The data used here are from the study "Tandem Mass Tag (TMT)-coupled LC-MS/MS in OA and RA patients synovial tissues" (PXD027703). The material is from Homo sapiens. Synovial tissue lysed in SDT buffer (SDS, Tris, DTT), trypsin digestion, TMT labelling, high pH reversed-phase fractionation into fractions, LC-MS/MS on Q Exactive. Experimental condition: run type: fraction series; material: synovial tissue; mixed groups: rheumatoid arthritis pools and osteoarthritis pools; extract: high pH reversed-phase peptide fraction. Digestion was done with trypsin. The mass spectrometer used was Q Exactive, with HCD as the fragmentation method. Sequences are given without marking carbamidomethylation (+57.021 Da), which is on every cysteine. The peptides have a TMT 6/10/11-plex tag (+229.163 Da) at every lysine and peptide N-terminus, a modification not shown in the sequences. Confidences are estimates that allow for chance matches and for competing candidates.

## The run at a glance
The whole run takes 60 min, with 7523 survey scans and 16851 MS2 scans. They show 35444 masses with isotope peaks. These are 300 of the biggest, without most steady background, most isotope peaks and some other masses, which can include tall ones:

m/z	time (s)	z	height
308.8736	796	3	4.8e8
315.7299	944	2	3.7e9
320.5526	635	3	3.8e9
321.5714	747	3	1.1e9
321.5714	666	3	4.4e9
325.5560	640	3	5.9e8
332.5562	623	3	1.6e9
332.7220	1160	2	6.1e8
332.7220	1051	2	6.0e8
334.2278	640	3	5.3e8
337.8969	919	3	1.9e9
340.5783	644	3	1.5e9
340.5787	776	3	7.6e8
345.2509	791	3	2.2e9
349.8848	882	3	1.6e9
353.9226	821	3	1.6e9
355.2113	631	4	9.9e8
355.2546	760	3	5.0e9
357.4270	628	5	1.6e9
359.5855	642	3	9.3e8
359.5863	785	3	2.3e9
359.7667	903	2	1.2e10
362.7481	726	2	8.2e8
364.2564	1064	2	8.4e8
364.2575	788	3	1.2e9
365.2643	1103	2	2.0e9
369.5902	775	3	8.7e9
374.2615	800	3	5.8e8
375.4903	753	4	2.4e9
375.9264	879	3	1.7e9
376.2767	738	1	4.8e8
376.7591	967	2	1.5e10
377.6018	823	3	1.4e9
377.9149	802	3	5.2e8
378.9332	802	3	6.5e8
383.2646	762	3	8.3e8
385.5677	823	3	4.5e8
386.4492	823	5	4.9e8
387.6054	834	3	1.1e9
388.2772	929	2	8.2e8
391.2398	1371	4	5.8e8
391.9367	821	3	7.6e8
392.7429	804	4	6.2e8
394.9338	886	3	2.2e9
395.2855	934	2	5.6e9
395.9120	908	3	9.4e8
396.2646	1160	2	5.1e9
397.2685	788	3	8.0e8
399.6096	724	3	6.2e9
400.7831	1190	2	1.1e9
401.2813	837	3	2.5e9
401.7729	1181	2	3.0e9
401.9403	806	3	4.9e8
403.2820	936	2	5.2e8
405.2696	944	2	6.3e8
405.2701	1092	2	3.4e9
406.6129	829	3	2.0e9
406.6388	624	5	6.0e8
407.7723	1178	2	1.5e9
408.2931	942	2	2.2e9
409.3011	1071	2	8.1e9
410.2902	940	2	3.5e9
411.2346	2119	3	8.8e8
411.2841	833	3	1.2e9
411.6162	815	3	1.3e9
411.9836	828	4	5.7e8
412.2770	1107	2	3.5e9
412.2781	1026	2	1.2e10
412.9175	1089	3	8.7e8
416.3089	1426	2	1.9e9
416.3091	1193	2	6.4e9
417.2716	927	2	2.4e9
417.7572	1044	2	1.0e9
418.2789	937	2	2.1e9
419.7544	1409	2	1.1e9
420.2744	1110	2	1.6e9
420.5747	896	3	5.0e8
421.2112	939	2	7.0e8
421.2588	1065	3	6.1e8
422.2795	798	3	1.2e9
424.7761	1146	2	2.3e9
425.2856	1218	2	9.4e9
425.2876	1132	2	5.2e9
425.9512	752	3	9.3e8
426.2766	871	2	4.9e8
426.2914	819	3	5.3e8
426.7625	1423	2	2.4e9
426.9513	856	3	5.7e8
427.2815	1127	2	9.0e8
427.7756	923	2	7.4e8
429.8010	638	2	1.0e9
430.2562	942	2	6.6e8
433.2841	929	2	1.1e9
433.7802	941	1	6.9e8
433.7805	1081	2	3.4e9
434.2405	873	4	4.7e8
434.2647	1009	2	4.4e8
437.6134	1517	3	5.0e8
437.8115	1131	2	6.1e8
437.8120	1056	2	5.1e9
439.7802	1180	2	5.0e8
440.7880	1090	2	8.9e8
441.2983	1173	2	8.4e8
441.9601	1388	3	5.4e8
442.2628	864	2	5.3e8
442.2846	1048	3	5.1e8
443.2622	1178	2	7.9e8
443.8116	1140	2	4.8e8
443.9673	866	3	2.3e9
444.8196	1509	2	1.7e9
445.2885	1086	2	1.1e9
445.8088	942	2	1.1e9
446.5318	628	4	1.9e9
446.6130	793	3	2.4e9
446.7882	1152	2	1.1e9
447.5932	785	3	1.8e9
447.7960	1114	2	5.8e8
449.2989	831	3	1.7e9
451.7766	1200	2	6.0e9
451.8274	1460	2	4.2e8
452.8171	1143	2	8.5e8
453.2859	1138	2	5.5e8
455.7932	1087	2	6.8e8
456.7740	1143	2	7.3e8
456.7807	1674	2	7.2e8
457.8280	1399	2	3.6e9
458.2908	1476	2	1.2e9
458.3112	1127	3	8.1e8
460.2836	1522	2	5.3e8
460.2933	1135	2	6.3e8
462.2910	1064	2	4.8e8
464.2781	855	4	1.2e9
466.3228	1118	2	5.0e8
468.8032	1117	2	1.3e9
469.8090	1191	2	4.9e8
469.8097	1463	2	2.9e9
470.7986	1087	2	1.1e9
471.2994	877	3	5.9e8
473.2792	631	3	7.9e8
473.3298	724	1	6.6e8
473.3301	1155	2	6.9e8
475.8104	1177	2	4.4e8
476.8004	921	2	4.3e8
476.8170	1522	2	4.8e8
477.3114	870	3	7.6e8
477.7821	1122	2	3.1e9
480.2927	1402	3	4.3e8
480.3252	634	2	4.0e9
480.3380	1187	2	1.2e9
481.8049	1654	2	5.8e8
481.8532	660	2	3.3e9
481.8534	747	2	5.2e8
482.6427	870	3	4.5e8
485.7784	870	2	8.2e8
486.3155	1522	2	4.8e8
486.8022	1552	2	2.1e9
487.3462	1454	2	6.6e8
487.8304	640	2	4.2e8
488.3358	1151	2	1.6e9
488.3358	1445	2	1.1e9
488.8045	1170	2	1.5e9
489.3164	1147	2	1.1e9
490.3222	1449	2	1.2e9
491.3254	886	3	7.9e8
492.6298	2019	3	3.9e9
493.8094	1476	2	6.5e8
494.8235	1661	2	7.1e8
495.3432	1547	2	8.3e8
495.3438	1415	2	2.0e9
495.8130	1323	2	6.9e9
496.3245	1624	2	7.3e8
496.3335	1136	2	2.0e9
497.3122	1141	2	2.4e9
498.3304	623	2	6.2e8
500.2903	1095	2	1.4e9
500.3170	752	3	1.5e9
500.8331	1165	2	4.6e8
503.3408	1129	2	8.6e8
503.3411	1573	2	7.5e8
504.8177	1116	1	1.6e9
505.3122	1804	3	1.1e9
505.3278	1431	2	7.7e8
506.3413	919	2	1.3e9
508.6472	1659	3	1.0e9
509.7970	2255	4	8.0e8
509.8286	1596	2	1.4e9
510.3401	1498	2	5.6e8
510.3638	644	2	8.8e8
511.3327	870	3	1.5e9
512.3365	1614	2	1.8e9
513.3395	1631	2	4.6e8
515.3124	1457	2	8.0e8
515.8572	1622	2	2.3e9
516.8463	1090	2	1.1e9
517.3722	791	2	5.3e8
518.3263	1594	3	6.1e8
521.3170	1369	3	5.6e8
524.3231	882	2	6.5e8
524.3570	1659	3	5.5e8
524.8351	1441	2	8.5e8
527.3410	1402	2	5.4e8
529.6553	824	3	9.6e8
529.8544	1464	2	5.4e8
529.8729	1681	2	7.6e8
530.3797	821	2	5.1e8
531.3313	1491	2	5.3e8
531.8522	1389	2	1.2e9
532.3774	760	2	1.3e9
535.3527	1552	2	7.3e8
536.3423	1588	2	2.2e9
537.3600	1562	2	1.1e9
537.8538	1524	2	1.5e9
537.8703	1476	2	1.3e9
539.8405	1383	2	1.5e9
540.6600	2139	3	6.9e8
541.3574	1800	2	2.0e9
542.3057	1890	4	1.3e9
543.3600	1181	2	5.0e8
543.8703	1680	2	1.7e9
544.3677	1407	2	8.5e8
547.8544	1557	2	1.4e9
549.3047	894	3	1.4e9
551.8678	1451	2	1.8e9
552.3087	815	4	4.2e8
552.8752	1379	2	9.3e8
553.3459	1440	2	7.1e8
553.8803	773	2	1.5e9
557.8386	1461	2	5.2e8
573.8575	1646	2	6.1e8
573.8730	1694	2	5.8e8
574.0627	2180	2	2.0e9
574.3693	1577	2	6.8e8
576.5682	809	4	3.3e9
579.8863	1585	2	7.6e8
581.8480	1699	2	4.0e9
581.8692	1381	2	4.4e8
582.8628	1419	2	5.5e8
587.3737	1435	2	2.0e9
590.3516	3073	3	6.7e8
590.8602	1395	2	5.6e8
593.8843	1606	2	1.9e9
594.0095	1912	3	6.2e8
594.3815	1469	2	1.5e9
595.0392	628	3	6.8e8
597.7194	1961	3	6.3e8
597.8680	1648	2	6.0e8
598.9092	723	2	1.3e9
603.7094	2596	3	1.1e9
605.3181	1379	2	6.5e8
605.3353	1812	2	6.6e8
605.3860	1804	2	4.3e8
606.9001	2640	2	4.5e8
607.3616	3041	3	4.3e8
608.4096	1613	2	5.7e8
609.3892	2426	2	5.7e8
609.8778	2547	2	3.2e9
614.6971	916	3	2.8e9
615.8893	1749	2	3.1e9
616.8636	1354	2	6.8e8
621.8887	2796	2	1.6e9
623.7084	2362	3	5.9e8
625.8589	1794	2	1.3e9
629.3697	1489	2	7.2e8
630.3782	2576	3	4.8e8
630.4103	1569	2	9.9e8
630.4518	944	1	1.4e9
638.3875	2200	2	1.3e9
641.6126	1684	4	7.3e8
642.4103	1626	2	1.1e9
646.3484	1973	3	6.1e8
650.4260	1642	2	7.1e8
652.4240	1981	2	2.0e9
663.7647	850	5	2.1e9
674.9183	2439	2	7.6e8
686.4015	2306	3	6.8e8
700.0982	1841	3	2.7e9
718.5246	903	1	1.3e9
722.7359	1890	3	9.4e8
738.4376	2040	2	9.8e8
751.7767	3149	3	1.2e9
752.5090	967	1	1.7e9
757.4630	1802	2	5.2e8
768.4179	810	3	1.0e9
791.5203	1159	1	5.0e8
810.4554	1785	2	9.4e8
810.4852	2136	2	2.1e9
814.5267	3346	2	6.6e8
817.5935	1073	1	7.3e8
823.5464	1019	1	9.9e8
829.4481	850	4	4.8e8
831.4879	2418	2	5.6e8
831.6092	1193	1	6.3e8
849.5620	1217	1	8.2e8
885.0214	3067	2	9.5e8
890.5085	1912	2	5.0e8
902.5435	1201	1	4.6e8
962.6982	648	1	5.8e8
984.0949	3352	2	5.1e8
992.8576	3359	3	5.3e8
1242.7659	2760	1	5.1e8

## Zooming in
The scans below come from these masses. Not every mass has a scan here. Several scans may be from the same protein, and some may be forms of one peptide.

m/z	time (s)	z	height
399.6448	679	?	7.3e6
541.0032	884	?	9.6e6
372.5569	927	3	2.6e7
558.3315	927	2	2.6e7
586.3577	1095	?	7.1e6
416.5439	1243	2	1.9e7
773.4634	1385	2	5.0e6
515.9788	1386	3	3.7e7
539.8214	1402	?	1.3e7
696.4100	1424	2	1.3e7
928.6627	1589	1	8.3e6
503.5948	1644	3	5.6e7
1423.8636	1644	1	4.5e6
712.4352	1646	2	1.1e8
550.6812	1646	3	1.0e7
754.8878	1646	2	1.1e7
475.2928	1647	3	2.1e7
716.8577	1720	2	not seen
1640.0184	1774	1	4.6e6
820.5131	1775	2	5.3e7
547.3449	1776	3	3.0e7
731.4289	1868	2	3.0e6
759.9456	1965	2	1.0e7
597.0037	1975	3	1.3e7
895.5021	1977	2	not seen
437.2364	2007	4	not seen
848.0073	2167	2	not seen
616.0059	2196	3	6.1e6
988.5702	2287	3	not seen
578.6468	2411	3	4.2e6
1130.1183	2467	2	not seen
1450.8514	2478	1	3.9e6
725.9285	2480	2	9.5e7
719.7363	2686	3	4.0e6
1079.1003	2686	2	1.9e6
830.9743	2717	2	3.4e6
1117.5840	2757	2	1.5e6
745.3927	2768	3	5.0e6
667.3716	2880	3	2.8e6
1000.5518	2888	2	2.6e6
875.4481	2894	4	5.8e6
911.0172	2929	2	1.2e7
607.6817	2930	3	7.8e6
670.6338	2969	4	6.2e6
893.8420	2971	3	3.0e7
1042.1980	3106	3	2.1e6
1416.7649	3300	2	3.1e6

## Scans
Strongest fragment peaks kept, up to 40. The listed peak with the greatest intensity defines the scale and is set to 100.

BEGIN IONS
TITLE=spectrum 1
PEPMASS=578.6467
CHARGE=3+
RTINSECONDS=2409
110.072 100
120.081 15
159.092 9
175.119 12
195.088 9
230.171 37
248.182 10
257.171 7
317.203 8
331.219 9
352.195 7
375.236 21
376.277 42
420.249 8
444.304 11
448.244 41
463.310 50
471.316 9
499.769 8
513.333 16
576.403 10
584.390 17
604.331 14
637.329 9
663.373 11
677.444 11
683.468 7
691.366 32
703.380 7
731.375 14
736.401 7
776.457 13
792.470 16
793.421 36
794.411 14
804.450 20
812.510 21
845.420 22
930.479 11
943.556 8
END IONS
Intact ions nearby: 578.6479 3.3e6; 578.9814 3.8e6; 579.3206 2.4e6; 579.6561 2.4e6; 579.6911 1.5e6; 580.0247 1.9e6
Marked peaks: {"110.072": "Imm-H", "230.171": "whole tag", "793.421": "y_7", "691.366": "b_4", "375.236": "y_3", "804.450": "b_5", "120.081": "Imm-F", "604.331": "b_3", "776.457": "a_5", "175.119": "y_1", "930.479": "y_8", "444.304": "b_2", "663.373": "a_4", "331.219": "b_1", "637.329": "y_5", "195.088": "int(HG)", "499.769": "b_7^2", "736.401": "y_6"}
Leading candidate: TLCSLHGVFDLSR (confident)
Protein: Tenascin-X (TNXB, P22105)

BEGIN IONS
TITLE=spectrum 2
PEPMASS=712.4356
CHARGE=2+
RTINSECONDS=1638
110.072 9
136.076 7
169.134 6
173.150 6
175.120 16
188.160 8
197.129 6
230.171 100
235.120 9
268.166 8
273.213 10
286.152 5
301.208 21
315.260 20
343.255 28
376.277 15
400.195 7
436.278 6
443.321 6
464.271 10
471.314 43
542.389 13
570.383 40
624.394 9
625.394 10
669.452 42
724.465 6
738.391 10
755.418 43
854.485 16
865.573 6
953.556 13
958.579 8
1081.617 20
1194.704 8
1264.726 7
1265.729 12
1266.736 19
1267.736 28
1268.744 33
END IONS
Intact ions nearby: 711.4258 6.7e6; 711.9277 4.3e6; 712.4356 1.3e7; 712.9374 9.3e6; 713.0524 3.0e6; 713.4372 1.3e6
Marked peaks: {"230.171": "whole tag", "471.314": "b_2", "755.418": "y_7", "669.452": "b_4", "570.383": "b_3", "343.255": "b_1", "315.260": "a_1", "1081.617": "y_10", "854.485": "y_8", "175.120": "y_1", "953.556": "y_9", "542.389": "a_3", "738.391": "y_7-17", "268.166": "int(PVA)", "400.195": "y_3-17", "865.573": "b_6", "443.321": "a_2", "197.129": "int(VP)", "169.134": "int(VP-28)", "286.152": "y_2-17"}
Leading candidate: LQVVPVAANQR (confident)
Protein: Tenascin-X (TNXB, P22105)

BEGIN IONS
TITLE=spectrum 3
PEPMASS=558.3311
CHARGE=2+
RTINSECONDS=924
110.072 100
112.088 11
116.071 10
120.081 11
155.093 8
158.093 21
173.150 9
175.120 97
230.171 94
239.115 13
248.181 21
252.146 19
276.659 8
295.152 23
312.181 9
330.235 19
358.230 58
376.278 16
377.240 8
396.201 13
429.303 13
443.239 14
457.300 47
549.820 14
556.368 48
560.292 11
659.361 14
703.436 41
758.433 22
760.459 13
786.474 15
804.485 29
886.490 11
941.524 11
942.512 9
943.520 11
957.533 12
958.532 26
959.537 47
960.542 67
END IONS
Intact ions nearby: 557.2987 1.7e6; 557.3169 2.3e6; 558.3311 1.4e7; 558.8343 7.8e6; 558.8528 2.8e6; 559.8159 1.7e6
Marked peaks: {"110.072": "Imm-H", "175.120": "y_1", "230.171": "whole tag", "358.230": "b_1", "556.368": "b_3", "457.300": "b_2", "703.436": "b_4", "804.485": "b_5", "295.152": "y_2-17", "758.433": "y_6", "158.093": "y_1-17", "330.235": "a_1", "786.474": "b_5-18", "659.361": "y_5", "549.820": "parent-17^2", "239.115": "int(TH)", "396.201": "y_3-17", "429.303": "a_2", "120.081": "Imm-F", "560.292": "y_4", "112.088": "Imm-R-17", "312.181": "y_2"}
Leading candidate: QVVFTHR (confident)
Protein: Tenascin-X (TNXB, P22105)

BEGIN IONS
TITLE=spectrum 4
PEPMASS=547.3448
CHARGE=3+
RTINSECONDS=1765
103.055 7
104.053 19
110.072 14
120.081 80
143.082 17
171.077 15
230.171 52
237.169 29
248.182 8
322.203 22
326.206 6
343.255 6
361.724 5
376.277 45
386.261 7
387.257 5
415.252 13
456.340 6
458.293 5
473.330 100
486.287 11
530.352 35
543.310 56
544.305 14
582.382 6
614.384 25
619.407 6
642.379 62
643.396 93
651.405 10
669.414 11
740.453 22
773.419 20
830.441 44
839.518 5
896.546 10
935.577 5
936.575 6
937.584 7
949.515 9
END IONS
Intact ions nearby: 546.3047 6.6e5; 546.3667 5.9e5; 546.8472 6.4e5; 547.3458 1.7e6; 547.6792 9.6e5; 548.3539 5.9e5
Marked peaks: {"473.330": "y_2", "230.171": "whole tag", "376.277": "y_1", "237.169": "y_2^2", "740.453": "b_6", "669.414": "b_5", "896.546": "b_8", "651.405": "b_5-18", "386.261": "b_2", "582.382": "b_4", "839.518": "b_7"}
Leading candidate: VGPVSAVGVTAPK (confident)
Protein: Tenascin-X (TNXB, P22105)

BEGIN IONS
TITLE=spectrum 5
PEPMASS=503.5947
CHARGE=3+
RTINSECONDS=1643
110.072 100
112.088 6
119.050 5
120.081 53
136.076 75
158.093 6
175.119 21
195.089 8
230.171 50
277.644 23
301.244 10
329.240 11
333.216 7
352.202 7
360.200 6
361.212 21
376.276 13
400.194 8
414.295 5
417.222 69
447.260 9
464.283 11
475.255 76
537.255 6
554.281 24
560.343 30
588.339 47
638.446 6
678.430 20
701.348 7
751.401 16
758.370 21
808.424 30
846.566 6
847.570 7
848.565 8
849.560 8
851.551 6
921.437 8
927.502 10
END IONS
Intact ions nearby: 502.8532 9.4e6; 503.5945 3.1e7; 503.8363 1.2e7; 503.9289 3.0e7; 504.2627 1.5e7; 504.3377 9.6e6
Marked peaks: {"110.072": "Imm-H", "475.255": "b_2", "136.076": "Imm-Y", "417.222": "y_4", "120.081": "Imm-F", "230.171": "whole tag", "588.339": "b_3", "808.424": "b_5", "560.343": "a_3", "554.281": "y_5", "277.644": "y_5^2", "175.119": "y_1", "758.370": "y_7", "361.212": "b_1", "751.401": "b_4", "447.260": "a_2", "195.089": "int(HG)", "921.437": "y_8", "400.194": "y_4-17", "701.348": "y_6", "333.216": "a_1", "360.200": "y_3", "537.255": "y_5-17", "158.093": "y_1-17", "112.088": "Imm-R-17"}
Leading candidate: MNLYGFHGGQR (confident)
Protein: Tenascin-X (TNXB, P22105)

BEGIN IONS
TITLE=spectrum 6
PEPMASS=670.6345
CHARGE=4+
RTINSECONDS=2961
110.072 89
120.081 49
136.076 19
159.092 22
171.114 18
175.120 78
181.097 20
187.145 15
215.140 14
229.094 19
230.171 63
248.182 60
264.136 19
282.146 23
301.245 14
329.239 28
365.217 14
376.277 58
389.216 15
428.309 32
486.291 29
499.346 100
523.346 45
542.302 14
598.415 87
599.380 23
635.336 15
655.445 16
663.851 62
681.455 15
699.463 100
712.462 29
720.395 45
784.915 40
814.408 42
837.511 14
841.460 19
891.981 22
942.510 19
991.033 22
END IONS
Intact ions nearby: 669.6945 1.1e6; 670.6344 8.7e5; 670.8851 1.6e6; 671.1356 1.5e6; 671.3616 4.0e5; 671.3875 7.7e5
Marked peaks: {"499.346": "b_3", "699.463": "b_5", "598.415": "b_4", "175.120": "y_1", "230.171": "whole tag", "663.851": "y_11^2", "720.395": "y_12^2", "814.408": "y_7", "784.915": "y_13^2", "428.309": "b_2", "329.239": "b_1", "991.033": "y_17^2", "159.092": "Imm-W", "891.981": "y_15^2", "942.510": "y_16^2", "841.460": "y_14^2", "171.114": "int(VA)", "635.336": "y_10^2", "389.216": "y_3", "681.455": "b_5-18", "187.145": "int(TL-28)", "301.245": "a_1", "542.302": "y_9^2", "215.140": "int(TL)"}
Leading candidate: VVAVTPTTLELGWLRPQAEVDR (confident)
Protein: Tenascin-X (TNXB, P22105)

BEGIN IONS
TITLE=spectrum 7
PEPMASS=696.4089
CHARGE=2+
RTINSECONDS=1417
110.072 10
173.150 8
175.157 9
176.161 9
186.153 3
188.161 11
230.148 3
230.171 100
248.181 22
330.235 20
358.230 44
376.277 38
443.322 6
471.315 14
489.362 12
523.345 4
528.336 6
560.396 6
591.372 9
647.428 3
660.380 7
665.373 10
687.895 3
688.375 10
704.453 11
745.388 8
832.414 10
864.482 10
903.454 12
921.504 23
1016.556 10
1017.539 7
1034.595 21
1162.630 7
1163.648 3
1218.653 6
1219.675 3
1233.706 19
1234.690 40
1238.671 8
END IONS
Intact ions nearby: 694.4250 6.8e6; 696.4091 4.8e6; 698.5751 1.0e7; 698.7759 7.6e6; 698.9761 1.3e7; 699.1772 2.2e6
Marked peaks: {"230.171": "whole tag", "358.230": "b_1", "376.277": "y_1", "921.504": "y_7", "1034.595": "y_8", "330.235": "a_1", "471.315": "b_2", "903.454": "b_7", "489.362": "y_2", "704.453": "y_5", "688.375": "b_4", "864.482": "y_6", "1016.556": "b_8", "832.414": "b_6", "745.388": "b_5", "560.396": "y_3", "528.336": "b_3", "443.322": "a_2", "687.895": "parent-17^2", "647.428": "y_4"}
Leading candidate: QLGCGSALK (confident)
Protein: Scavenger receptor cysteine-rich type 1 protein M130 (CD163, Q86VB7)

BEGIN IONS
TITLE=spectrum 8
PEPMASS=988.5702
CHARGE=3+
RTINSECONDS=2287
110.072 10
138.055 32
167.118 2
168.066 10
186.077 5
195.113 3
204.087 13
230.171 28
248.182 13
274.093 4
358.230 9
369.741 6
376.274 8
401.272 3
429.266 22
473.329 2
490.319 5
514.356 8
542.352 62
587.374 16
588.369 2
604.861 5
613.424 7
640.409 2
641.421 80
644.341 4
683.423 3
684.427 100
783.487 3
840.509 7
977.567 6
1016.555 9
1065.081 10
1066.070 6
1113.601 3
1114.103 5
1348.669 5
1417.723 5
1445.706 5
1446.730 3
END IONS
Marked peaks: {"684.427": "y_5", "641.421": "b_4", "542.352": "b_3", "230.171": "whole tag", "429.266": "b_2", "587.374": "y_4", "110.072": "Imm-H", "1065.081": "y_19^2", "1016.555": "y_18^2", "358.230": "b_1", "376.274": "y_1", "514.356": "a_3", "840.509": "y_7", "613.424": "a_4", "977.567": "y_8", "1114.103": "y_20^2 iso1", "490.319": "y_3", "1113.601": "y_20^2", "195.113": "int(PP)", "783.487": "y_6", "401.272": "a_2", "167.118": "int(PP-28)"}
Leading candidate: QALVPPPPPGTPYELSLHGVPPGGK (confident)
Protein: Tenascin-X (TNXB, P22105)

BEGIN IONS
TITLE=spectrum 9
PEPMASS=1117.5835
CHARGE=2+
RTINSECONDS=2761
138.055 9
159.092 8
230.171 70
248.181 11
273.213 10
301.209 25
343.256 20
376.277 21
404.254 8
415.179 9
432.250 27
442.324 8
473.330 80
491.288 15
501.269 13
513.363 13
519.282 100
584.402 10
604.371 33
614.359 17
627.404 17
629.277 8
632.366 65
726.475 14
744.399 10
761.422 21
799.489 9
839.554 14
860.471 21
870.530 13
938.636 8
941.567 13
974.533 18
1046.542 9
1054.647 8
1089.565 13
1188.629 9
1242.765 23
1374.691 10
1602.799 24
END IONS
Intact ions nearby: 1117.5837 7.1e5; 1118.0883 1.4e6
Marked peaks: {"519.282": "b_3", "473.330": "y_2", "230.171": "whole tag", "632.366": "b_4", "604.371": "a_4", "432.250": "b_2", "301.209": "b_1", "1602.799": "y_11", "761.422": "y_4", "376.277": "y_1", "974.533": "y_6", "614.359": "b_4-18", "491.288": "a_3", "501.269": "b_3-18", "1089.565": "y_7", "1374.691": "b_10", "273.213": "a_1", "744.399": "y_4-17", "1188.629": "y_8", "415.179": "int(PMW)", "1046.542": "b_7", "159.092": "Imm-W", "629.277": "int(PMWVD)", "404.254": "a_2"}
Leading candidate: AMSIPMWVDNVQCPK (confident)
Protein: Scavenger receptor cysteine-rich type 1 protein M130 (CD163, Q86VB7)

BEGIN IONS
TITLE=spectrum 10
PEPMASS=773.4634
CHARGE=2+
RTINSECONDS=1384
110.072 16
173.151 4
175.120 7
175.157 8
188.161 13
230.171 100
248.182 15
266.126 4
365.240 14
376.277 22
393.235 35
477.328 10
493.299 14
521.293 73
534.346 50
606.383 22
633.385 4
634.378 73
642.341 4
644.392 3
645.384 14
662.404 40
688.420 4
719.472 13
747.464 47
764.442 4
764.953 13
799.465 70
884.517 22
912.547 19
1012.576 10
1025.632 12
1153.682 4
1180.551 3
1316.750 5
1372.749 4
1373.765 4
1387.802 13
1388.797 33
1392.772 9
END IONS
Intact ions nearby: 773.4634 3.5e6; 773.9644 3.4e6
Marked peaks: {"230.171": "whole tag", "521.293": "b_2", "634.378": "b_3", "799.465": "y_5", "534.346": "y_3", "747.464": "b_4", "662.404": "y_4", "393.235": "b_1", "606.383": "a_3", "376.277": "y_1", "884.517": "b_5", "912.547": "y_6", "110.072": "Imm-H", "645.384": "y_4-17", "365.240": "a_1", "493.299": "a_2", "719.472": "a_4", "764.953": "parent-17^2", "1025.632": "y_7", "1012.576": "b_6", "477.328": "y_2", "266.126": "int(HQ)", "1153.682": "y_8", "644.392": "y_4-18"}
Leading candidate: YQLIHQGTK (confident)
Protein: Glucose-6-phosphate isomerase (GPI, P06744)

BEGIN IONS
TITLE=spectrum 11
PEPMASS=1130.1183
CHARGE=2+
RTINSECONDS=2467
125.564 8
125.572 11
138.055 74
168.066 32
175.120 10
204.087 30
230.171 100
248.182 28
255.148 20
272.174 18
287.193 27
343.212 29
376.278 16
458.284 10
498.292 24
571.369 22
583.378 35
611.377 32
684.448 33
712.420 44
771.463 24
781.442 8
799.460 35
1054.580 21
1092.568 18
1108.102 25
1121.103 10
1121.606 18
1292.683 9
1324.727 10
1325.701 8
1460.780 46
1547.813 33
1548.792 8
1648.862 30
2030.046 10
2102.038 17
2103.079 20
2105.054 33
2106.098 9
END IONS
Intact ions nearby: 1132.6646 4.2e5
Marked peaks: {"230.171": "whole tag", "1460.780": "y_14", "712.420": "b_5", "583.378": "a_4", "799.460": "b_6", "1547.813": "y_15", "611.377": "b_4", "1648.862": "y_16", "343.212": "y_3", "287.193": "b_1", "498.292": "b_3", "771.463": "a_6", "1054.580": "b_9", "255.148": "y_2-17", "272.174": "y_2", "1121.606": "parent-17^2", "1092.568": "y_10", "1121.103": "parent-18^2", "175.120": "y_1", "1292.683": "y_12", "781.442": "b_6-18"}
Leading candidate: GPNLTSPASITFTTGLEAPR (confident)
Protein: Tenascin-X (TNXB, P22105)

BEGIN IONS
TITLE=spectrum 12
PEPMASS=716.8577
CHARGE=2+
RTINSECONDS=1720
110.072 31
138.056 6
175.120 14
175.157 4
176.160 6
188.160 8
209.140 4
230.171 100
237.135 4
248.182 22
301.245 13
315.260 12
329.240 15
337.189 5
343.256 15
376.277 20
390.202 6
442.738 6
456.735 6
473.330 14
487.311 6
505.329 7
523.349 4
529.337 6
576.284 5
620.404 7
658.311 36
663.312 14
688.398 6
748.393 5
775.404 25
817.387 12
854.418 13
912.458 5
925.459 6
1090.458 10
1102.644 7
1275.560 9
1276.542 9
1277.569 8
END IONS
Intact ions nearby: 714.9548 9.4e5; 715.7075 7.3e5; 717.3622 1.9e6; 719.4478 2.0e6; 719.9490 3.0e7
Marked peaks: {"230.171": "whole tag", "658.311": "y_5", "110.072": "Imm-H", "775.404": "b_4", "343.256": "b_1", "175.120": "y_1", "315.260": "a_1", "1090.458": "y_8", "456.735": "b_5^2", "529.337": "b_2", "912.458": "b_5"}
Leading candidate: IWMDHVSCR (confident)
Protein: Scavenger receptor cysteine-rich type 1 protein M130 (CD163, Q86VB7)

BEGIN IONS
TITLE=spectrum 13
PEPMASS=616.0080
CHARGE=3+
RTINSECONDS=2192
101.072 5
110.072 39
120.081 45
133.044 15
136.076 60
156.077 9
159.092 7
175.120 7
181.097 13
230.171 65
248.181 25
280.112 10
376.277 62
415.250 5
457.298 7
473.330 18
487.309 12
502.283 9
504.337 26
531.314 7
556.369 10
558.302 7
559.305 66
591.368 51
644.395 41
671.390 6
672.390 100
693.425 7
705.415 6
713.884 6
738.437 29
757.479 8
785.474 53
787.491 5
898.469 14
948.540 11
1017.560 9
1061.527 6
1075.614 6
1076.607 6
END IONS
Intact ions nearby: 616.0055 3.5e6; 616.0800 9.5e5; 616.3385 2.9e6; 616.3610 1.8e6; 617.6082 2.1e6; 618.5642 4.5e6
Marked peaks: {"672.390": "b_5", "559.305": "b_4", "230.171": "whole tag", "376.277": "y_1", "136.076": "Imm-Y", "785.474": "b_6", "591.368": "y_3", "120.081": "Imm-F", "644.395": "a_5", "738.437": "y_4", "504.337": "y_2", "133.044": "Imm-C(cam)", "898.469": "y_5", "487.309": "y_2-17", "948.540": "b_7", "502.283": "b_3", "757.479": "a_6", "531.314": "a_4", "1061.527": "y_6", "415.250": "b_2", "101.072": "Imm-Q"}
Leading candidate: GQSGIIYCFSQK (probable)
Protein: ATP-dependent DNA helicase Q1 (RECQL, P46063)

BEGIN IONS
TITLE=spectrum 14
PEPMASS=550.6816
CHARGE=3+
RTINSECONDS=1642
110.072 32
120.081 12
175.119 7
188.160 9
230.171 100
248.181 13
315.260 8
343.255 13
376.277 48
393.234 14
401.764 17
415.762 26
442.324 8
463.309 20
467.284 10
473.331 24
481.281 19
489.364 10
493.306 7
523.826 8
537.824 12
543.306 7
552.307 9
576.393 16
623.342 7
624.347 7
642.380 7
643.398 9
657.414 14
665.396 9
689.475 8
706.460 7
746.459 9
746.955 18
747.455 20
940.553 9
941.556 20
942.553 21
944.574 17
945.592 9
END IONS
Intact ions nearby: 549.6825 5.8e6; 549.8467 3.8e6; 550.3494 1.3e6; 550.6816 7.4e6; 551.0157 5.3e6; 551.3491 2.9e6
Marked peaks: {"230.171": "whole tag", "376.277": "y_1", "415.762": "b_3^2", "463.309": "y_2", "481.281": "b_4^2", "576.393": "y_3", "537.824": "b_5^2", "689.475": "y_4"}
Leading candidate: KNEMLLSK (confident)
Protein: Coiled-coil domain-containing protein 93 (CCDC93, Q567U6)

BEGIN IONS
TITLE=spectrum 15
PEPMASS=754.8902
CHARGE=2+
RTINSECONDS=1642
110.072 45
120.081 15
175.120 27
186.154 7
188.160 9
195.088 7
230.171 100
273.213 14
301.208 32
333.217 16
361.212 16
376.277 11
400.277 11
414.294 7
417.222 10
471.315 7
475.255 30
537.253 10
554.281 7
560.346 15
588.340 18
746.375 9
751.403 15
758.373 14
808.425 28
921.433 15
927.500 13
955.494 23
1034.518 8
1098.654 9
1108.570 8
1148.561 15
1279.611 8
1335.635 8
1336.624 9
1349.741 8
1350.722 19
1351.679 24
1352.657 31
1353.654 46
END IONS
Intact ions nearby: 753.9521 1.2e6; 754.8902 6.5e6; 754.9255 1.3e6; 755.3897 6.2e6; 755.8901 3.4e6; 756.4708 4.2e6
The same neutral mass as scan 5, at another charge and at about the same time. Shared peaks include that scan's b_3, b_4, b_5, y_1, y_4, y_5, y_7 and y_8.
Marked peaks: {"230.171": "whole tag", "110.072": "Imm-H", "475.255": "b_2", "808.425": "b_5", "175.120": "y_1", "955.494": "b_6", "588.340": "b_3", "361.212": "b_1", "333.217": "a_1", "921.433": "y_8", "560.346": "a_3", "1148.561": "y_10", "120.081": "Imm-F", "751.403": "b_4", "758.373": "y_7", "927.500": "a_6", "417.222": "y_4", "537.253": "y_5-17", "746.375": "parent-17^2", "1034.518": "y_9", "554.281": "y_5", "195.088": "int(HG)"}
Leading candidate: MNLYGFHGGQR (confident)
Protein: Tenascin-X (TNXB, P22105)

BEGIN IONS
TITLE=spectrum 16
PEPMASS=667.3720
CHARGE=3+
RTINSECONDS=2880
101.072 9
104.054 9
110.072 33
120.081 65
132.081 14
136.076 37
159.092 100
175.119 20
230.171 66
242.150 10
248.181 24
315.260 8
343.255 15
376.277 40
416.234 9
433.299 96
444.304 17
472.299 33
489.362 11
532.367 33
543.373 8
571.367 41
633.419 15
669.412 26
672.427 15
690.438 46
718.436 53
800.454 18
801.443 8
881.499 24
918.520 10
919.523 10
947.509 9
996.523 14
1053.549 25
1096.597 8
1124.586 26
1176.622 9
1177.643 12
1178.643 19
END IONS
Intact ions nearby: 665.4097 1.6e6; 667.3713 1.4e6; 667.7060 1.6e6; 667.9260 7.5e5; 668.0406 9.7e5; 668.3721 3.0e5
Marked peaks: {"159.092": "Imm-W", "433.299": "y_2", "230.171": "whole tag", "120.081": "Imm-F", "718.436": "b_4", "690.438": "y_5", "571.367": "b_3", "376.277": "y_1", "136.076": "Imm-Y", "472.299": "b_2", "532.367": "y_3", "1124.586": "b_8", "1053.549": "b_7", "881.499": "b_5", "444.304": "a_2", "672.427": "y_5-18", "343.255": "b_1", "633.419": "y_4", "996.523": "b_6", "543.373": "a_3", "315.260": "a_1", "1096.597": "a_8"}
Leading candidate: LEVFYN(deam)GAWGTVGK (confident)
Protein: Scavenger receptor cysteine-rich type 1 protein M130 (CD163, Q86VB7)

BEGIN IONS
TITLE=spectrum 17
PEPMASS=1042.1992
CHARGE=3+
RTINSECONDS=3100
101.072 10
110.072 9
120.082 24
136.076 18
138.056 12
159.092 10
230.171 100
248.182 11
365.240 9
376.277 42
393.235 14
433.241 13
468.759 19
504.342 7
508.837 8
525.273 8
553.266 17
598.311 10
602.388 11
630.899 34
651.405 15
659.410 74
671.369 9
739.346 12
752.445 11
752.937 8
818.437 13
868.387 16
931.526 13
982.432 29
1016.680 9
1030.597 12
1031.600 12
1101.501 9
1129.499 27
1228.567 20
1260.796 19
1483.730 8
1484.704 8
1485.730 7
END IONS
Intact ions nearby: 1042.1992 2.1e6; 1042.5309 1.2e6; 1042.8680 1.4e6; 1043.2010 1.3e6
Marked peaks: {"230.171": "whole tag", "659.410": "y_3", "376.277": "y_1", "630.899": "y_6^2", "982.432": "b_5", "1129.499": "b_6", "120.082": "Imm-F", "1228.567": "b_7", "1260.796": "y_6", "136.076": "Imm-Y", "553.266": "b_2", "868.387": "b_4", "393.235": "b_1", "739.346": "b_3", "752.445": "y_8^2", "602.388": "int(PFK)", "159.092": "Imm-W", "1101.501": "a_6", "365.240": "a_1", "525.273": "a_2", "508.837": "y_4^2"}
Leading candidate: YCWENFVYNDNEPFKPWK picked at isotope +1 (probable)
Protein: DNA dC->dU-editing enzyme APOBEC-3C (APOBEC3C, Q9NRW3)

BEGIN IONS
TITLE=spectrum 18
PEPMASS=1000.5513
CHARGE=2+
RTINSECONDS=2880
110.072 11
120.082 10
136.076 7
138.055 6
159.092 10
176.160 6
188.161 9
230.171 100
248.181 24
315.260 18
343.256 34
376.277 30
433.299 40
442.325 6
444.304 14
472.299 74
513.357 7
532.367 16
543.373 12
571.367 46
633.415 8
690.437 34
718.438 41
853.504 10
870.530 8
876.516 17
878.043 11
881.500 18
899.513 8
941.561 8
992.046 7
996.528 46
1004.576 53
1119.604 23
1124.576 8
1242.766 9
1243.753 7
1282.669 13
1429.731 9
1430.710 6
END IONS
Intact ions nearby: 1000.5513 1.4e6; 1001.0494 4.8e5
Same neutral mass as scan 16, at another charge and at about the same time. Recurring here: scan 16's b_4, b_5, b_6, y_1, y_2, y_3, y_4 and y_5.
Marked peaks: {"230.171": "whole tag", "472.299": "b_2", "1004.576": "y_8", "571.367": "b_3", "996.528": "b_6", "718.438": "b_4", "433.299": "y_2", "690.437": "y_5", "343.256": "b_1", "376.277": "y_1", "1119.604": "y_9", "881.500": "b_5", "315.260": "a_1", "876.516": "y_6", "532.367": "y_3", "444.304": "a_2", "1282.669": "y_10", "543.373": "a_3", "120.082": "Imm-F", "853.504": "a_5", "159.092": "Imm-W", "1429.731": "y_11", "633.415": "y_4", "992.046": "parent-17^2", "136.076": "Imm-Y"}
Leading candidate: LEVFYN(deam)GAWGTVGK (confident)
Protein: Scavenger receptor cysteine-rich type 1 protein M130 (CD163, Q86VB7)

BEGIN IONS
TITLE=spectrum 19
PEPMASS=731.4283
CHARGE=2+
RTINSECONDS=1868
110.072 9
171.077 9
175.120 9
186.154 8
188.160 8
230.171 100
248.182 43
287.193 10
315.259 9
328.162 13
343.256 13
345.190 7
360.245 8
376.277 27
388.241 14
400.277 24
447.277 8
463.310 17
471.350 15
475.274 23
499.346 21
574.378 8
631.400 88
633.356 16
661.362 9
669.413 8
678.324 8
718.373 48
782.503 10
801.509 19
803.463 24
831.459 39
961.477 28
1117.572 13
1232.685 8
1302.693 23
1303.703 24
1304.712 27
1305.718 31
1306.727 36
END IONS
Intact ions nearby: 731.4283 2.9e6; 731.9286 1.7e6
Marked peaks: {"230.171": "whole tag", "631.400": "y_4", "718.373": "b_5", "831.459": "b_6", "376.277": "y_1", "803.463": "a_6", "475.274": "b_3", "801.509": "y_6", "463.310": "y_2", "388.241": "b_2", "287.193": "b_1", "360.245": "a_2", "447.277": "a_3"}
Leading candidate: GTSWGLPASK (confident)
Protein: Tenascin-X (TNXB, P22105)

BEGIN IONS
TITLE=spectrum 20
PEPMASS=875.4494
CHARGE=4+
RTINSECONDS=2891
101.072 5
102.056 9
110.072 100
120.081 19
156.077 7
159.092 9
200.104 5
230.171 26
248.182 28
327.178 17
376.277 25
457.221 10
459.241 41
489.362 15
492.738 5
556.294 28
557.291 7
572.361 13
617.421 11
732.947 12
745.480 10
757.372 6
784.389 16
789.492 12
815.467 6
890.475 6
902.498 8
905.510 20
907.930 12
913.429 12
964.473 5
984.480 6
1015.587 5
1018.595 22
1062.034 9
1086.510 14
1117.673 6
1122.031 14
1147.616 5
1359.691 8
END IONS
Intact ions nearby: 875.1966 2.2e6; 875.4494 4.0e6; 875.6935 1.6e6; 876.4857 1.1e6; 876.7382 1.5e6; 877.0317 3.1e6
Marked peaks: {"110.072": "Imm-H", "230.171": "whole tag", "376.277": "y_1", "1018.595": "y_6", "905.510": "y_5", "489.362": "y_2", "1122.031": "b_18^2", "1086.510": "b_17^2", "572.361": "b_4", "907.930": "b_14^2", "617.421": "y_3", "745.480": "y_4", "102.056": "Imm-E", "159.092": "Imm-W", "902.498": "b_7", "1117.673": "y_7", "890.475": "y_13-18^2", "757.372": "b_12^2", "815.467": "b_6", "101.072": "Imm-Q", "1015.587": "b_8", "964.473": "b_15^2"}
Leading candidate: TLGAWGSLCNSHWDIEDAHVLCQQLK picked at isotope +2 (confident)
Protein: Scavenger receptor cysteine-rich type 1 protein M130 (CD163, Q86VB7)

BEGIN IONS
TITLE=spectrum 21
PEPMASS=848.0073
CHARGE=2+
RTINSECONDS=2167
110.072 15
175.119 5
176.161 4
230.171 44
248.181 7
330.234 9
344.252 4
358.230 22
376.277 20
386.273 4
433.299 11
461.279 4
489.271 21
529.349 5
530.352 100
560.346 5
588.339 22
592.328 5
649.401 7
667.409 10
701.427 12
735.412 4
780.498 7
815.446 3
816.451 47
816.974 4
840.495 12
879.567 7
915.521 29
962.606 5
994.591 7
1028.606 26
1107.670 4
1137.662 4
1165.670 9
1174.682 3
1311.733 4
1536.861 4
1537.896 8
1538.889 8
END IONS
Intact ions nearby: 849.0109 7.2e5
Marked peaks: {"530.352": "y_3", "816.451": "b_5", "230.171": "whole tag", "915.521": "b_6", "1028.606": "b_7", "588.339": "b_3", "358.230": "b_1", "489.271": "b_2", "376.277": "y_1", "110.072": "Imm-H", "701.427": "b_4", "433.299": "y_2", "667.409": "y_4", "330.234": "a_1", "1165.670": "b_8", "780.498": "y_5", "649.401": "y_4-18", "879.567": "y_6", "994.591": "y_7", "560.346": "a_3", "1137.662": "a_8", "1107.670": "y_8", "461.279": "a_2"}
Leading candidate: QMVIDVLHPGK (confident)
Protein: Small ribosomal subunit protein eS24 (RPS24, P62847)

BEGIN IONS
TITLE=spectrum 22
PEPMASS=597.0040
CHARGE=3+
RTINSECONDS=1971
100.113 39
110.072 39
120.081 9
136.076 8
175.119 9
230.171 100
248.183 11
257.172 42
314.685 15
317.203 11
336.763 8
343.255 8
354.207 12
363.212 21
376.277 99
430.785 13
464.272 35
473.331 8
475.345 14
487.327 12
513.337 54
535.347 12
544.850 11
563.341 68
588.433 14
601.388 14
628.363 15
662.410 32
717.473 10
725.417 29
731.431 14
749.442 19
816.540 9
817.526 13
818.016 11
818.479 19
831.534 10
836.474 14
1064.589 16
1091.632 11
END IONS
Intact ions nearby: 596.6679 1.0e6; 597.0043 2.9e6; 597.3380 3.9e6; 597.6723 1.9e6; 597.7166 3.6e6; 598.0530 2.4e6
Marked peaks: {"230.171": "whole tag", "376.277": "y_1", "563.341": "b_3", "513.337": "y_2", "257.172": "y_2^2", "110.072": "Imm-H", "464.272": "b_2", "662.410": "b_4", "725.417": "y_4", "363.212": "y_4^2", "749.442": "b_5", "1064.589": "b_8", "314.685": "y_3^2", "628.363": "y_3", "836.474": "b_6", "731.431": "b_5-18", "354.207": "y_4-18^2", "535.347": "a_3", "317.203": "b_1", "120.081": "Imm-F"}
Leading candidate: SFVVSSLDPDHK (confident)
Protein: Tenascin-X (TNXB, P22105)

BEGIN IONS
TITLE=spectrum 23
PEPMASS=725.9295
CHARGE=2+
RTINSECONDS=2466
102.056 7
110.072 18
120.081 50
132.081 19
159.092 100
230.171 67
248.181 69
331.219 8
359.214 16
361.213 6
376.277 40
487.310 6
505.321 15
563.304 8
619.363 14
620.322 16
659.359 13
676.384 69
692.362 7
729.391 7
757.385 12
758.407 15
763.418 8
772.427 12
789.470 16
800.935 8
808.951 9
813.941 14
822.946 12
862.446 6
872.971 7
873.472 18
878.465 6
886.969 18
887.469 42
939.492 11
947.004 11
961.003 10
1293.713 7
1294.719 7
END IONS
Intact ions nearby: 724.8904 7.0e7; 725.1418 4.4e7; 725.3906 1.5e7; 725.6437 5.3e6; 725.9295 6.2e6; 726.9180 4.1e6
Marked peaks: {"159.092": "Imm-W", "230.171": "whole tag", "120.081": "Imm-F", "376.277": "y_1", "359.214": "b_1", "331.219": "a_1", "102.056": "Imm-E", "692.362": "b_3"}
Leading candidate: EWFLQAAK (probable)
Protein: Glucose-6-phosphate isomerase (GPI, P06744)

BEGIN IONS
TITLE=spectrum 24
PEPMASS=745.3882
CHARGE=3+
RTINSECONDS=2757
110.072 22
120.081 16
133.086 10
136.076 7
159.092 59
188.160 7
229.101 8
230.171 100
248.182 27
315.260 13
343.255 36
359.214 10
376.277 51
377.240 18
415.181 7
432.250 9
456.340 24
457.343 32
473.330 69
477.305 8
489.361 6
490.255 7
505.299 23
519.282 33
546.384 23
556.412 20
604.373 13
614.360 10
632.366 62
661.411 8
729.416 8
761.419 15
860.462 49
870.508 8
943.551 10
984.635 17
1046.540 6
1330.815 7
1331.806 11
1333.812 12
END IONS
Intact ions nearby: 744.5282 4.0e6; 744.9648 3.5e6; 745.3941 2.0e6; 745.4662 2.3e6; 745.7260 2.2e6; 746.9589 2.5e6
The same neutral mass as scan 9, at another charge and at about the same time. The peaks in common include that scan's b_2, b_3, b_4, b_7, y_1, y_2 and y_4.
Marked peaks: {"230.171": "whole tag", "473.330": "y_2", "632.366": "b_4", "159.092": "Imm-W", "376.277": "y_1", "860.462": "b_6", "519.282": "b_3", "761.419": "y_4", "604.373": "a_4", "614.360": "b_4-18", "432.250": "b_2", "229.101": "int(PM)", "729.416": "b_5", "415.181": "int(PMW)", "1046.540": "b_7"}
Leading candidate: AMSIPMWVDNVQCPK (probable)
Protein: Scavenger receptor cysteine-rich type 1 protein M130 (CD163, Q86VB7)

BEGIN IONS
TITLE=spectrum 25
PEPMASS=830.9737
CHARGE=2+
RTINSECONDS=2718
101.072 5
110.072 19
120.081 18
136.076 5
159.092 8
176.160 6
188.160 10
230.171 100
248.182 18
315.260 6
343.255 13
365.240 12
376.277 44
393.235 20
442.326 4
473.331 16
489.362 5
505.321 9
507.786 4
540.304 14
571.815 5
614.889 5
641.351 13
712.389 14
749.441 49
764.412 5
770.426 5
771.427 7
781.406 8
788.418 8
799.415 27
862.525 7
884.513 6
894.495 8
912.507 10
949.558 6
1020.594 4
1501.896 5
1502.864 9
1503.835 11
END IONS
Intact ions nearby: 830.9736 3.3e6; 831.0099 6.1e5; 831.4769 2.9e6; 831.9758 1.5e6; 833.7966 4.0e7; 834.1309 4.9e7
Marked peaks: {"230.171": "whole tag", "749.441": "y_4", "376.277": "y_1", "799.415": "b_5", "393.235": "b_1", "120.081": "Imm-F", "712.389": "b_4", "540.304": "b_2", "641.351": "b_3", "365.240": "a_1", "912.507": "b_6", "505.321": "y_2", "894.495": "b_6-18", "781.406": "b_5-18", "862.525": "y_5", "771.427": "a_5", "949.558": "y_6", "884.513": "a_6", "136.076": "Imm-Y", "1020.594": "y_7"}
Leading candidate: YFTASLPFEK (confident)
Protein: Integrin alpha-X (ITGAX, P20702)

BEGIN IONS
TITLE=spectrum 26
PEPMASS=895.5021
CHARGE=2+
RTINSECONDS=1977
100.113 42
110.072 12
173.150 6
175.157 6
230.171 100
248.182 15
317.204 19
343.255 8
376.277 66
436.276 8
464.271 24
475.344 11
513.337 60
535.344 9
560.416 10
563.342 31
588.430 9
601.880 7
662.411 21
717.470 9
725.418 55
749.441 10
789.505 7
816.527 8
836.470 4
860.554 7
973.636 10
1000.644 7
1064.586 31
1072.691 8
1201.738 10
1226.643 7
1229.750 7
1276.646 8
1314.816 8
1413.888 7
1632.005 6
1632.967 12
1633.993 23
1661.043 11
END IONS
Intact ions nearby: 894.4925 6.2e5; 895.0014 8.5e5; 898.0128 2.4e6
Marked peaks: {"230.171": "whole tag", "376.277": "y_1", "513.337": "y_2", "725.418": "y_4", "1064.586": "b_8", "563.342": "b_3", "464.271": "b_2", "662.411": "b_4", "317.204": "b_1", "110.072": "Imm-H", "749.441": "b_5", "535.344": "a_3", "436.276": "a_2", "836.470": "b_6"}
Leading candidate: SFVVSSLDPDHK picked at isotope +1 (confident)
Protein: Tenascin-X (TNXB, P22105)

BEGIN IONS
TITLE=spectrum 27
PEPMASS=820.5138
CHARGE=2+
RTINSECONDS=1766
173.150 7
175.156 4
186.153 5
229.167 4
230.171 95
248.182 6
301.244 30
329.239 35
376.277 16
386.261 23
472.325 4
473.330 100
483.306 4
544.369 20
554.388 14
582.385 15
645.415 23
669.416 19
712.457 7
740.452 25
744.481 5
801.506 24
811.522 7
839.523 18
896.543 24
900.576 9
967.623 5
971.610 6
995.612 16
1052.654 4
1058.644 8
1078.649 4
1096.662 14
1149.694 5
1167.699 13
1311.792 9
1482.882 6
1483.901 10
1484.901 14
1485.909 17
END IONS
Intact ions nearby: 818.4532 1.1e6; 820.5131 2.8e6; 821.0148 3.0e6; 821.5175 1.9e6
The same neutral mass as scan 4, in a different charge state and at about the same time. Shared peaks include that scan's b_2, b_4, b_5, b_6, b_7, b_8, y_1 and y_2.
Marked peaks: {"473.330": "y_2", "230.171": "whole tag", "329.239": "b_1", "301.244": "a_1", "740.452": "b_6", "896.543": "b_8", "801.506": "y_6", "645.415": "y_4", "386.261": "b_2", "544.369": "y_3", "669.416": "b_5", "839.523": "b_7", "376.277": "y_1", "995.612": "b_9", "582.385": "b_4", "1096.662": "b_10", "554.388": "a_4", "1167.699": "b_11", "1311.792": "y_12", "900.576": "y_7", "1058.644": "y_9", "712.457": "a_6", "811.522": "a_7", "971.610": "y_8", "967.623": "a_9", "744.481": "y_5", "1149.694": "b_11-18", "1078.649": "b_10-18"}
Leading candidate: VGPVSAVGVTAPK (confident)
Protein: Tenascin-X (TNXB, P22105)

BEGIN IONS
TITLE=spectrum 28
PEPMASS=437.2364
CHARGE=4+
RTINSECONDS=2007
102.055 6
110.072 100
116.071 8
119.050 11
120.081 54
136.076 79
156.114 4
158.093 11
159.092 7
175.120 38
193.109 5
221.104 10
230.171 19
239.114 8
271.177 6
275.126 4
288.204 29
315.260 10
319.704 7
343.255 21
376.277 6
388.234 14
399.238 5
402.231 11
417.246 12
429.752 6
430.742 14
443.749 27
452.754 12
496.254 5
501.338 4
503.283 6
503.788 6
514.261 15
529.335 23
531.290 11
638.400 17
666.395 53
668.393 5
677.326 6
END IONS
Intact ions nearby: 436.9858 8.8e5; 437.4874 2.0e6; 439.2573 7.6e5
Marked peaks: no ion series assigned
Leading candidate: unassigned

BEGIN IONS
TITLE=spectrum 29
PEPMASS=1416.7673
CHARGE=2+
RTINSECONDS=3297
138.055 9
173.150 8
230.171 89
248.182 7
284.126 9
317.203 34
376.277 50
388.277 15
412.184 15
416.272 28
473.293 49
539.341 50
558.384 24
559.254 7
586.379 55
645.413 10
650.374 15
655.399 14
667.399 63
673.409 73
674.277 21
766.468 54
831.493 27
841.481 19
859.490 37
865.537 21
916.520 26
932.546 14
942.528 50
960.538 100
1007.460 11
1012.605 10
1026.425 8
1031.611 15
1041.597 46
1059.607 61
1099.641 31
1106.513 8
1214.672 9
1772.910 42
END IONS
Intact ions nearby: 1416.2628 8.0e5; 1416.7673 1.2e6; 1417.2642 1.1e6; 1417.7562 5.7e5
Marked peaks: {"960.538": "b_7", "230.171": "whole tag", "673.409": "b_5", "667.399": "y_3", "1059.607": "b_8", "586.379": "b_4", "766.468": "y_4", "539.341": "y_2", "376.277": "y_1", "942.528": "b_7-18", "473.293": "b_3", "1041.597": "b_8-18", "859.490": "b_6", "317.203": "b_1", "1099.641": "y_7", "416.272": "b_2", "831.493": "a_6", "558.384": "a_4", "865.537": "y_5", "841.481": "b_6-18", "650.374": "y_3-17", "388.277": "a_2", "1031.611": "a_8", "655.399": "b_5-18", "932.546": "a_7", "1012.605": "y_6", "645.413": "a_5", "1214.672": "y_8", "284.126": "int(PEG)"}
Leading candidate: SVGLSWTVPEGEFDSFVVQYK (probable)
Protein: Tenascin-X (TNXB, P22105)

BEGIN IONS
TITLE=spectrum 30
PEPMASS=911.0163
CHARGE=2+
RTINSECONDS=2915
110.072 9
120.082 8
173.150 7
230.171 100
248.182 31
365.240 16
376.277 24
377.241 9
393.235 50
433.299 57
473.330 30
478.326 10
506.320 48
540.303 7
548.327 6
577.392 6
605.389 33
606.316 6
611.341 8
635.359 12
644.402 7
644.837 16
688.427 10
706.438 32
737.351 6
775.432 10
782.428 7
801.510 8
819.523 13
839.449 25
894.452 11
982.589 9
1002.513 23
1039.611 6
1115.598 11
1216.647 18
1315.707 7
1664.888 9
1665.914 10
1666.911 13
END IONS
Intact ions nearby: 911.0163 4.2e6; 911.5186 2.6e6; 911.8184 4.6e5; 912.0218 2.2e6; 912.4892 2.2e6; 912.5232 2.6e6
Marked peaks: {"230.171": "whole tag", "433.299": "y_2", "393.235": "b_1", "506.320": "b_2", "605.389": "b_3", "706.438": "b_4", "839.449": "y_6", "376.277": "y_1", "1002.513": "y_7", "1216.647": "y_9", "365.240": "a_1", "819.523": "b_5", "635.359": "y_4", "1115.598": "y_8", "688.427": "b_4-18", "478.326": "a_2", "982.589": "b_6", "801.510": "b_5-18", "120.082": "Imm-F", "1315.707": "y_10", "782.428": "y_5", "548.327": "y_3", "577.392": "a_3", "1039.611": "b_7"}
Leading candidate: YLVTLYGFSDGK (confident)
Protein: Tenascin-X (TNXB, P22105)

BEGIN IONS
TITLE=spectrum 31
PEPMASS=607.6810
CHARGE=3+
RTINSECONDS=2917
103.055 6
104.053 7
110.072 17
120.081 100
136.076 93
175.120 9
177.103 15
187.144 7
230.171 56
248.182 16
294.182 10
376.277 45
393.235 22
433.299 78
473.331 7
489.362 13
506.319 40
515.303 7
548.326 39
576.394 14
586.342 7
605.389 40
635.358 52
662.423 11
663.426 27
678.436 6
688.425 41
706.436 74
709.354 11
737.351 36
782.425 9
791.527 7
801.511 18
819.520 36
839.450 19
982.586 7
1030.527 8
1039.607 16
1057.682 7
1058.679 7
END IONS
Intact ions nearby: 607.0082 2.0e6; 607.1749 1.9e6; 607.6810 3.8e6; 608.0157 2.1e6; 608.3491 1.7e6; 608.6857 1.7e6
The same neutral mass as scan 30, at another charge and at about the same time. The peaks in common include scan 30's b_6, b_7, y_1, y_2, y_3, y_4, y_5 and y_6.
Marked peaks: {"120.081": "Imm-F", "136.076": "Imm-Y", "433.299": "y_2", "706.436": "b_4", "230.171": "whole tag", "635.358": "y_4", "376.277": "y_1", "688.425": "b_4-18", "605.389": "b_3", "506.319": "b_2", "548.326": "y_3", "819.520": "b_5", "393.235": "b_1", "839.450": "y_6", "801.511": "b_5-18", "1039.607": "b_7", "782.425": "y_5", "791.527": "a_5", "982.586": "b_6"}
Leading candidate: YLVTLYGFSDGK (confident)
Protein: Tenascin-X (TNXB, P22105)

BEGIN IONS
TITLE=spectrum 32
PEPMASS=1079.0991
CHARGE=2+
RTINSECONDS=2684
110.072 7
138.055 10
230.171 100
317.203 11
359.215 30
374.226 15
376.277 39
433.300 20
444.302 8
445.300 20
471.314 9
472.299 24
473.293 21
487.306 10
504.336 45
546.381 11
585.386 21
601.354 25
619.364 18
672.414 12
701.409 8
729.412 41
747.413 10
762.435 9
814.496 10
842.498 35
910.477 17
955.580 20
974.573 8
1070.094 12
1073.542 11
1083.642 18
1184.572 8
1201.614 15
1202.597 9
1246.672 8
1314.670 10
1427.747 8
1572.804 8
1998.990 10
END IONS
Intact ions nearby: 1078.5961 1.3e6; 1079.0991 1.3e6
Marked peaks: {"230.171": "whole tag", "376.277": "y_1", "359.215": "b_1", "472.299": "b_2", "585.386": "b_3", "433.300": "y_2", "672.414": "b_4", "1070.094": "parent-18^2", "546.381": "y_3", "1572.804": "y_14", "444.302": "a_2", "974.573": "y_8"}
Leading candidate: EIISFGSGYGGNSLLGK (probable)
Protein: Phosphoenolpyruvate carboxykinase [GTP], mitochondrial (PCK2, Q16822) (or a close relative)
Apparently also in the isolation window: SGVQQLIQYYQDQK (2+), giving b_2 374.226, b_3 473.293, y_2 504.336, b_4 601.354, y_3 619.364, b_5 729.412, b_6 842.498, b_7 955.580, b_8 1083.642, y_7 1201.614

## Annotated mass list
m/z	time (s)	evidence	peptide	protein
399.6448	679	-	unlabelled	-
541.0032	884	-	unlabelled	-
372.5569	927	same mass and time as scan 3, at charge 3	QVVFTHR	TNXB
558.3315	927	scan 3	QVVFTHR	TNXB
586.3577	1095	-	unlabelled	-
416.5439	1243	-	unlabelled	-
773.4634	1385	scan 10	YQLIHQGTK	GPI
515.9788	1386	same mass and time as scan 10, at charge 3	YQLIHQGTK	GPI
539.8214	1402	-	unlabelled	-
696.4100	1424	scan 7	QLGCGSALK	CD163
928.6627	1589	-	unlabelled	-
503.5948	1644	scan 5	MNLYGFHGGQR	TNXB
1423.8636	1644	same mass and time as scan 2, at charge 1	LQVVPVAANQR	TNXB
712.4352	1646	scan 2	LQVVPVAANQR	TNXB
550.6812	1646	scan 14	KNEMLLSK	CCDC93
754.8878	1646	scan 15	MNLYGFHGGQR	TNXB
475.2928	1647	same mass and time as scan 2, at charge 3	LQVVPVAANQR	TNXB
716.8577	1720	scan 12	IWMDHVSCR	CD163
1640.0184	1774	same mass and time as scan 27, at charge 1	VGPVSAVGVTAPK	TNXB
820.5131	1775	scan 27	VGPVSAVGVTAPK	TNXB
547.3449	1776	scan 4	VGPVSAVGVTAPK	TNXB
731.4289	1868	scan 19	GTSWGLPASK	TNXB
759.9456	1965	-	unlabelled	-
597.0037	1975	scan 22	SFVVSSLDPDHK	TNXB
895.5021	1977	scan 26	SFVVSSLDPDHK picked at isotope +1	TNXB
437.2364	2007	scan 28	unlabelled	-
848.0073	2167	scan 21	QMVIDVLHPGK	RPS24
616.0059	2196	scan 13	GQSGIIYCFSQK	RECQL
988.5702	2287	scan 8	QALVPPPPPGTPYELSLHGVPPGGK	TNXB
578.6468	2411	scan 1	TLCSLHGVFDLSR	TNXB
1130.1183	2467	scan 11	GPNLTSPASITFTTGLEAPR	TNXB
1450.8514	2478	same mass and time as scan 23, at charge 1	EWFLQAAK	GPI
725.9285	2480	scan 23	EWFLQAAK	GPI
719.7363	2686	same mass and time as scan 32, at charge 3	EIISFGSGYGGNSLLGK	PCK2 (or a close relative)
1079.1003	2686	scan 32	EIISFGSGYGGNSLLGK	PCK2 (or a close relative)
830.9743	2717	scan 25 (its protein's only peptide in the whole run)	YFTASLPFEK	ITGAX (rests on one peptide)
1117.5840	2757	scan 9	AMSIPMWVDNVQCPK	CD163
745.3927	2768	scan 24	AMSIPMWVDNVQCPK	CD163
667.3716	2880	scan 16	LEVFYN(deam)GAWGTVGK	CD163
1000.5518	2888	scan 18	LEVFYN(deam)GAWGTVGK	CD163
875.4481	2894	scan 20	TLGAWGSLCNSHWDIEDAHVLCQQLK picked at isotope +2	CD163
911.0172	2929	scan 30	YLVTLYGFSDGK	TNXB
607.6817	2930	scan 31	YLVTLYGFSDGK	TNXB
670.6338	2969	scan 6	VVAVTPTTLELGWLRPQAEVDR	TNXB
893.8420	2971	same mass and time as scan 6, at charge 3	VVAVTPTTLELGWLRPQAEVDR	TNXB
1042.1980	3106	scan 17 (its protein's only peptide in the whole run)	YCWENFVYNDNEPFKPWK picked at isotope +1	APOBEC3C (rests on one peptide)
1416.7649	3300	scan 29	SVGLSWTVPEGEFDSFVVQYK	TNXB

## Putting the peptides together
- Scans 1, 2, 3, 4, 5, 6, 8, 11, 15, 19, 22, 26, 27, 29, 30 and 31: 12 peptides of Tenascin-X (TNXB, P22105). These scans cover residues 70-76, 141-153, 825-834, 848-869, 1014-1038, 1211-1222, 1592-1612, 1945-1956, 2053-2063, 3029-3041, 3396-3406 and 3918-3937 of its 4244 residues.
- Scans 7, 9, 12, 16, 18, 20 and 24: 5 peptides of Scavenger receptor cysteine-rich type 1 protein M130 (CD163, Q86VB7). These scans cover residues 113-121, 413-421, 600-625, 839-852 and 883-897 of its 1156 residues.
- Scans 10 and 23: 2 peptides of Glucose-6-phosphate isomerase (GPI, P06744). These scans cover residues 227-234 and 392-400 of its 558 residues.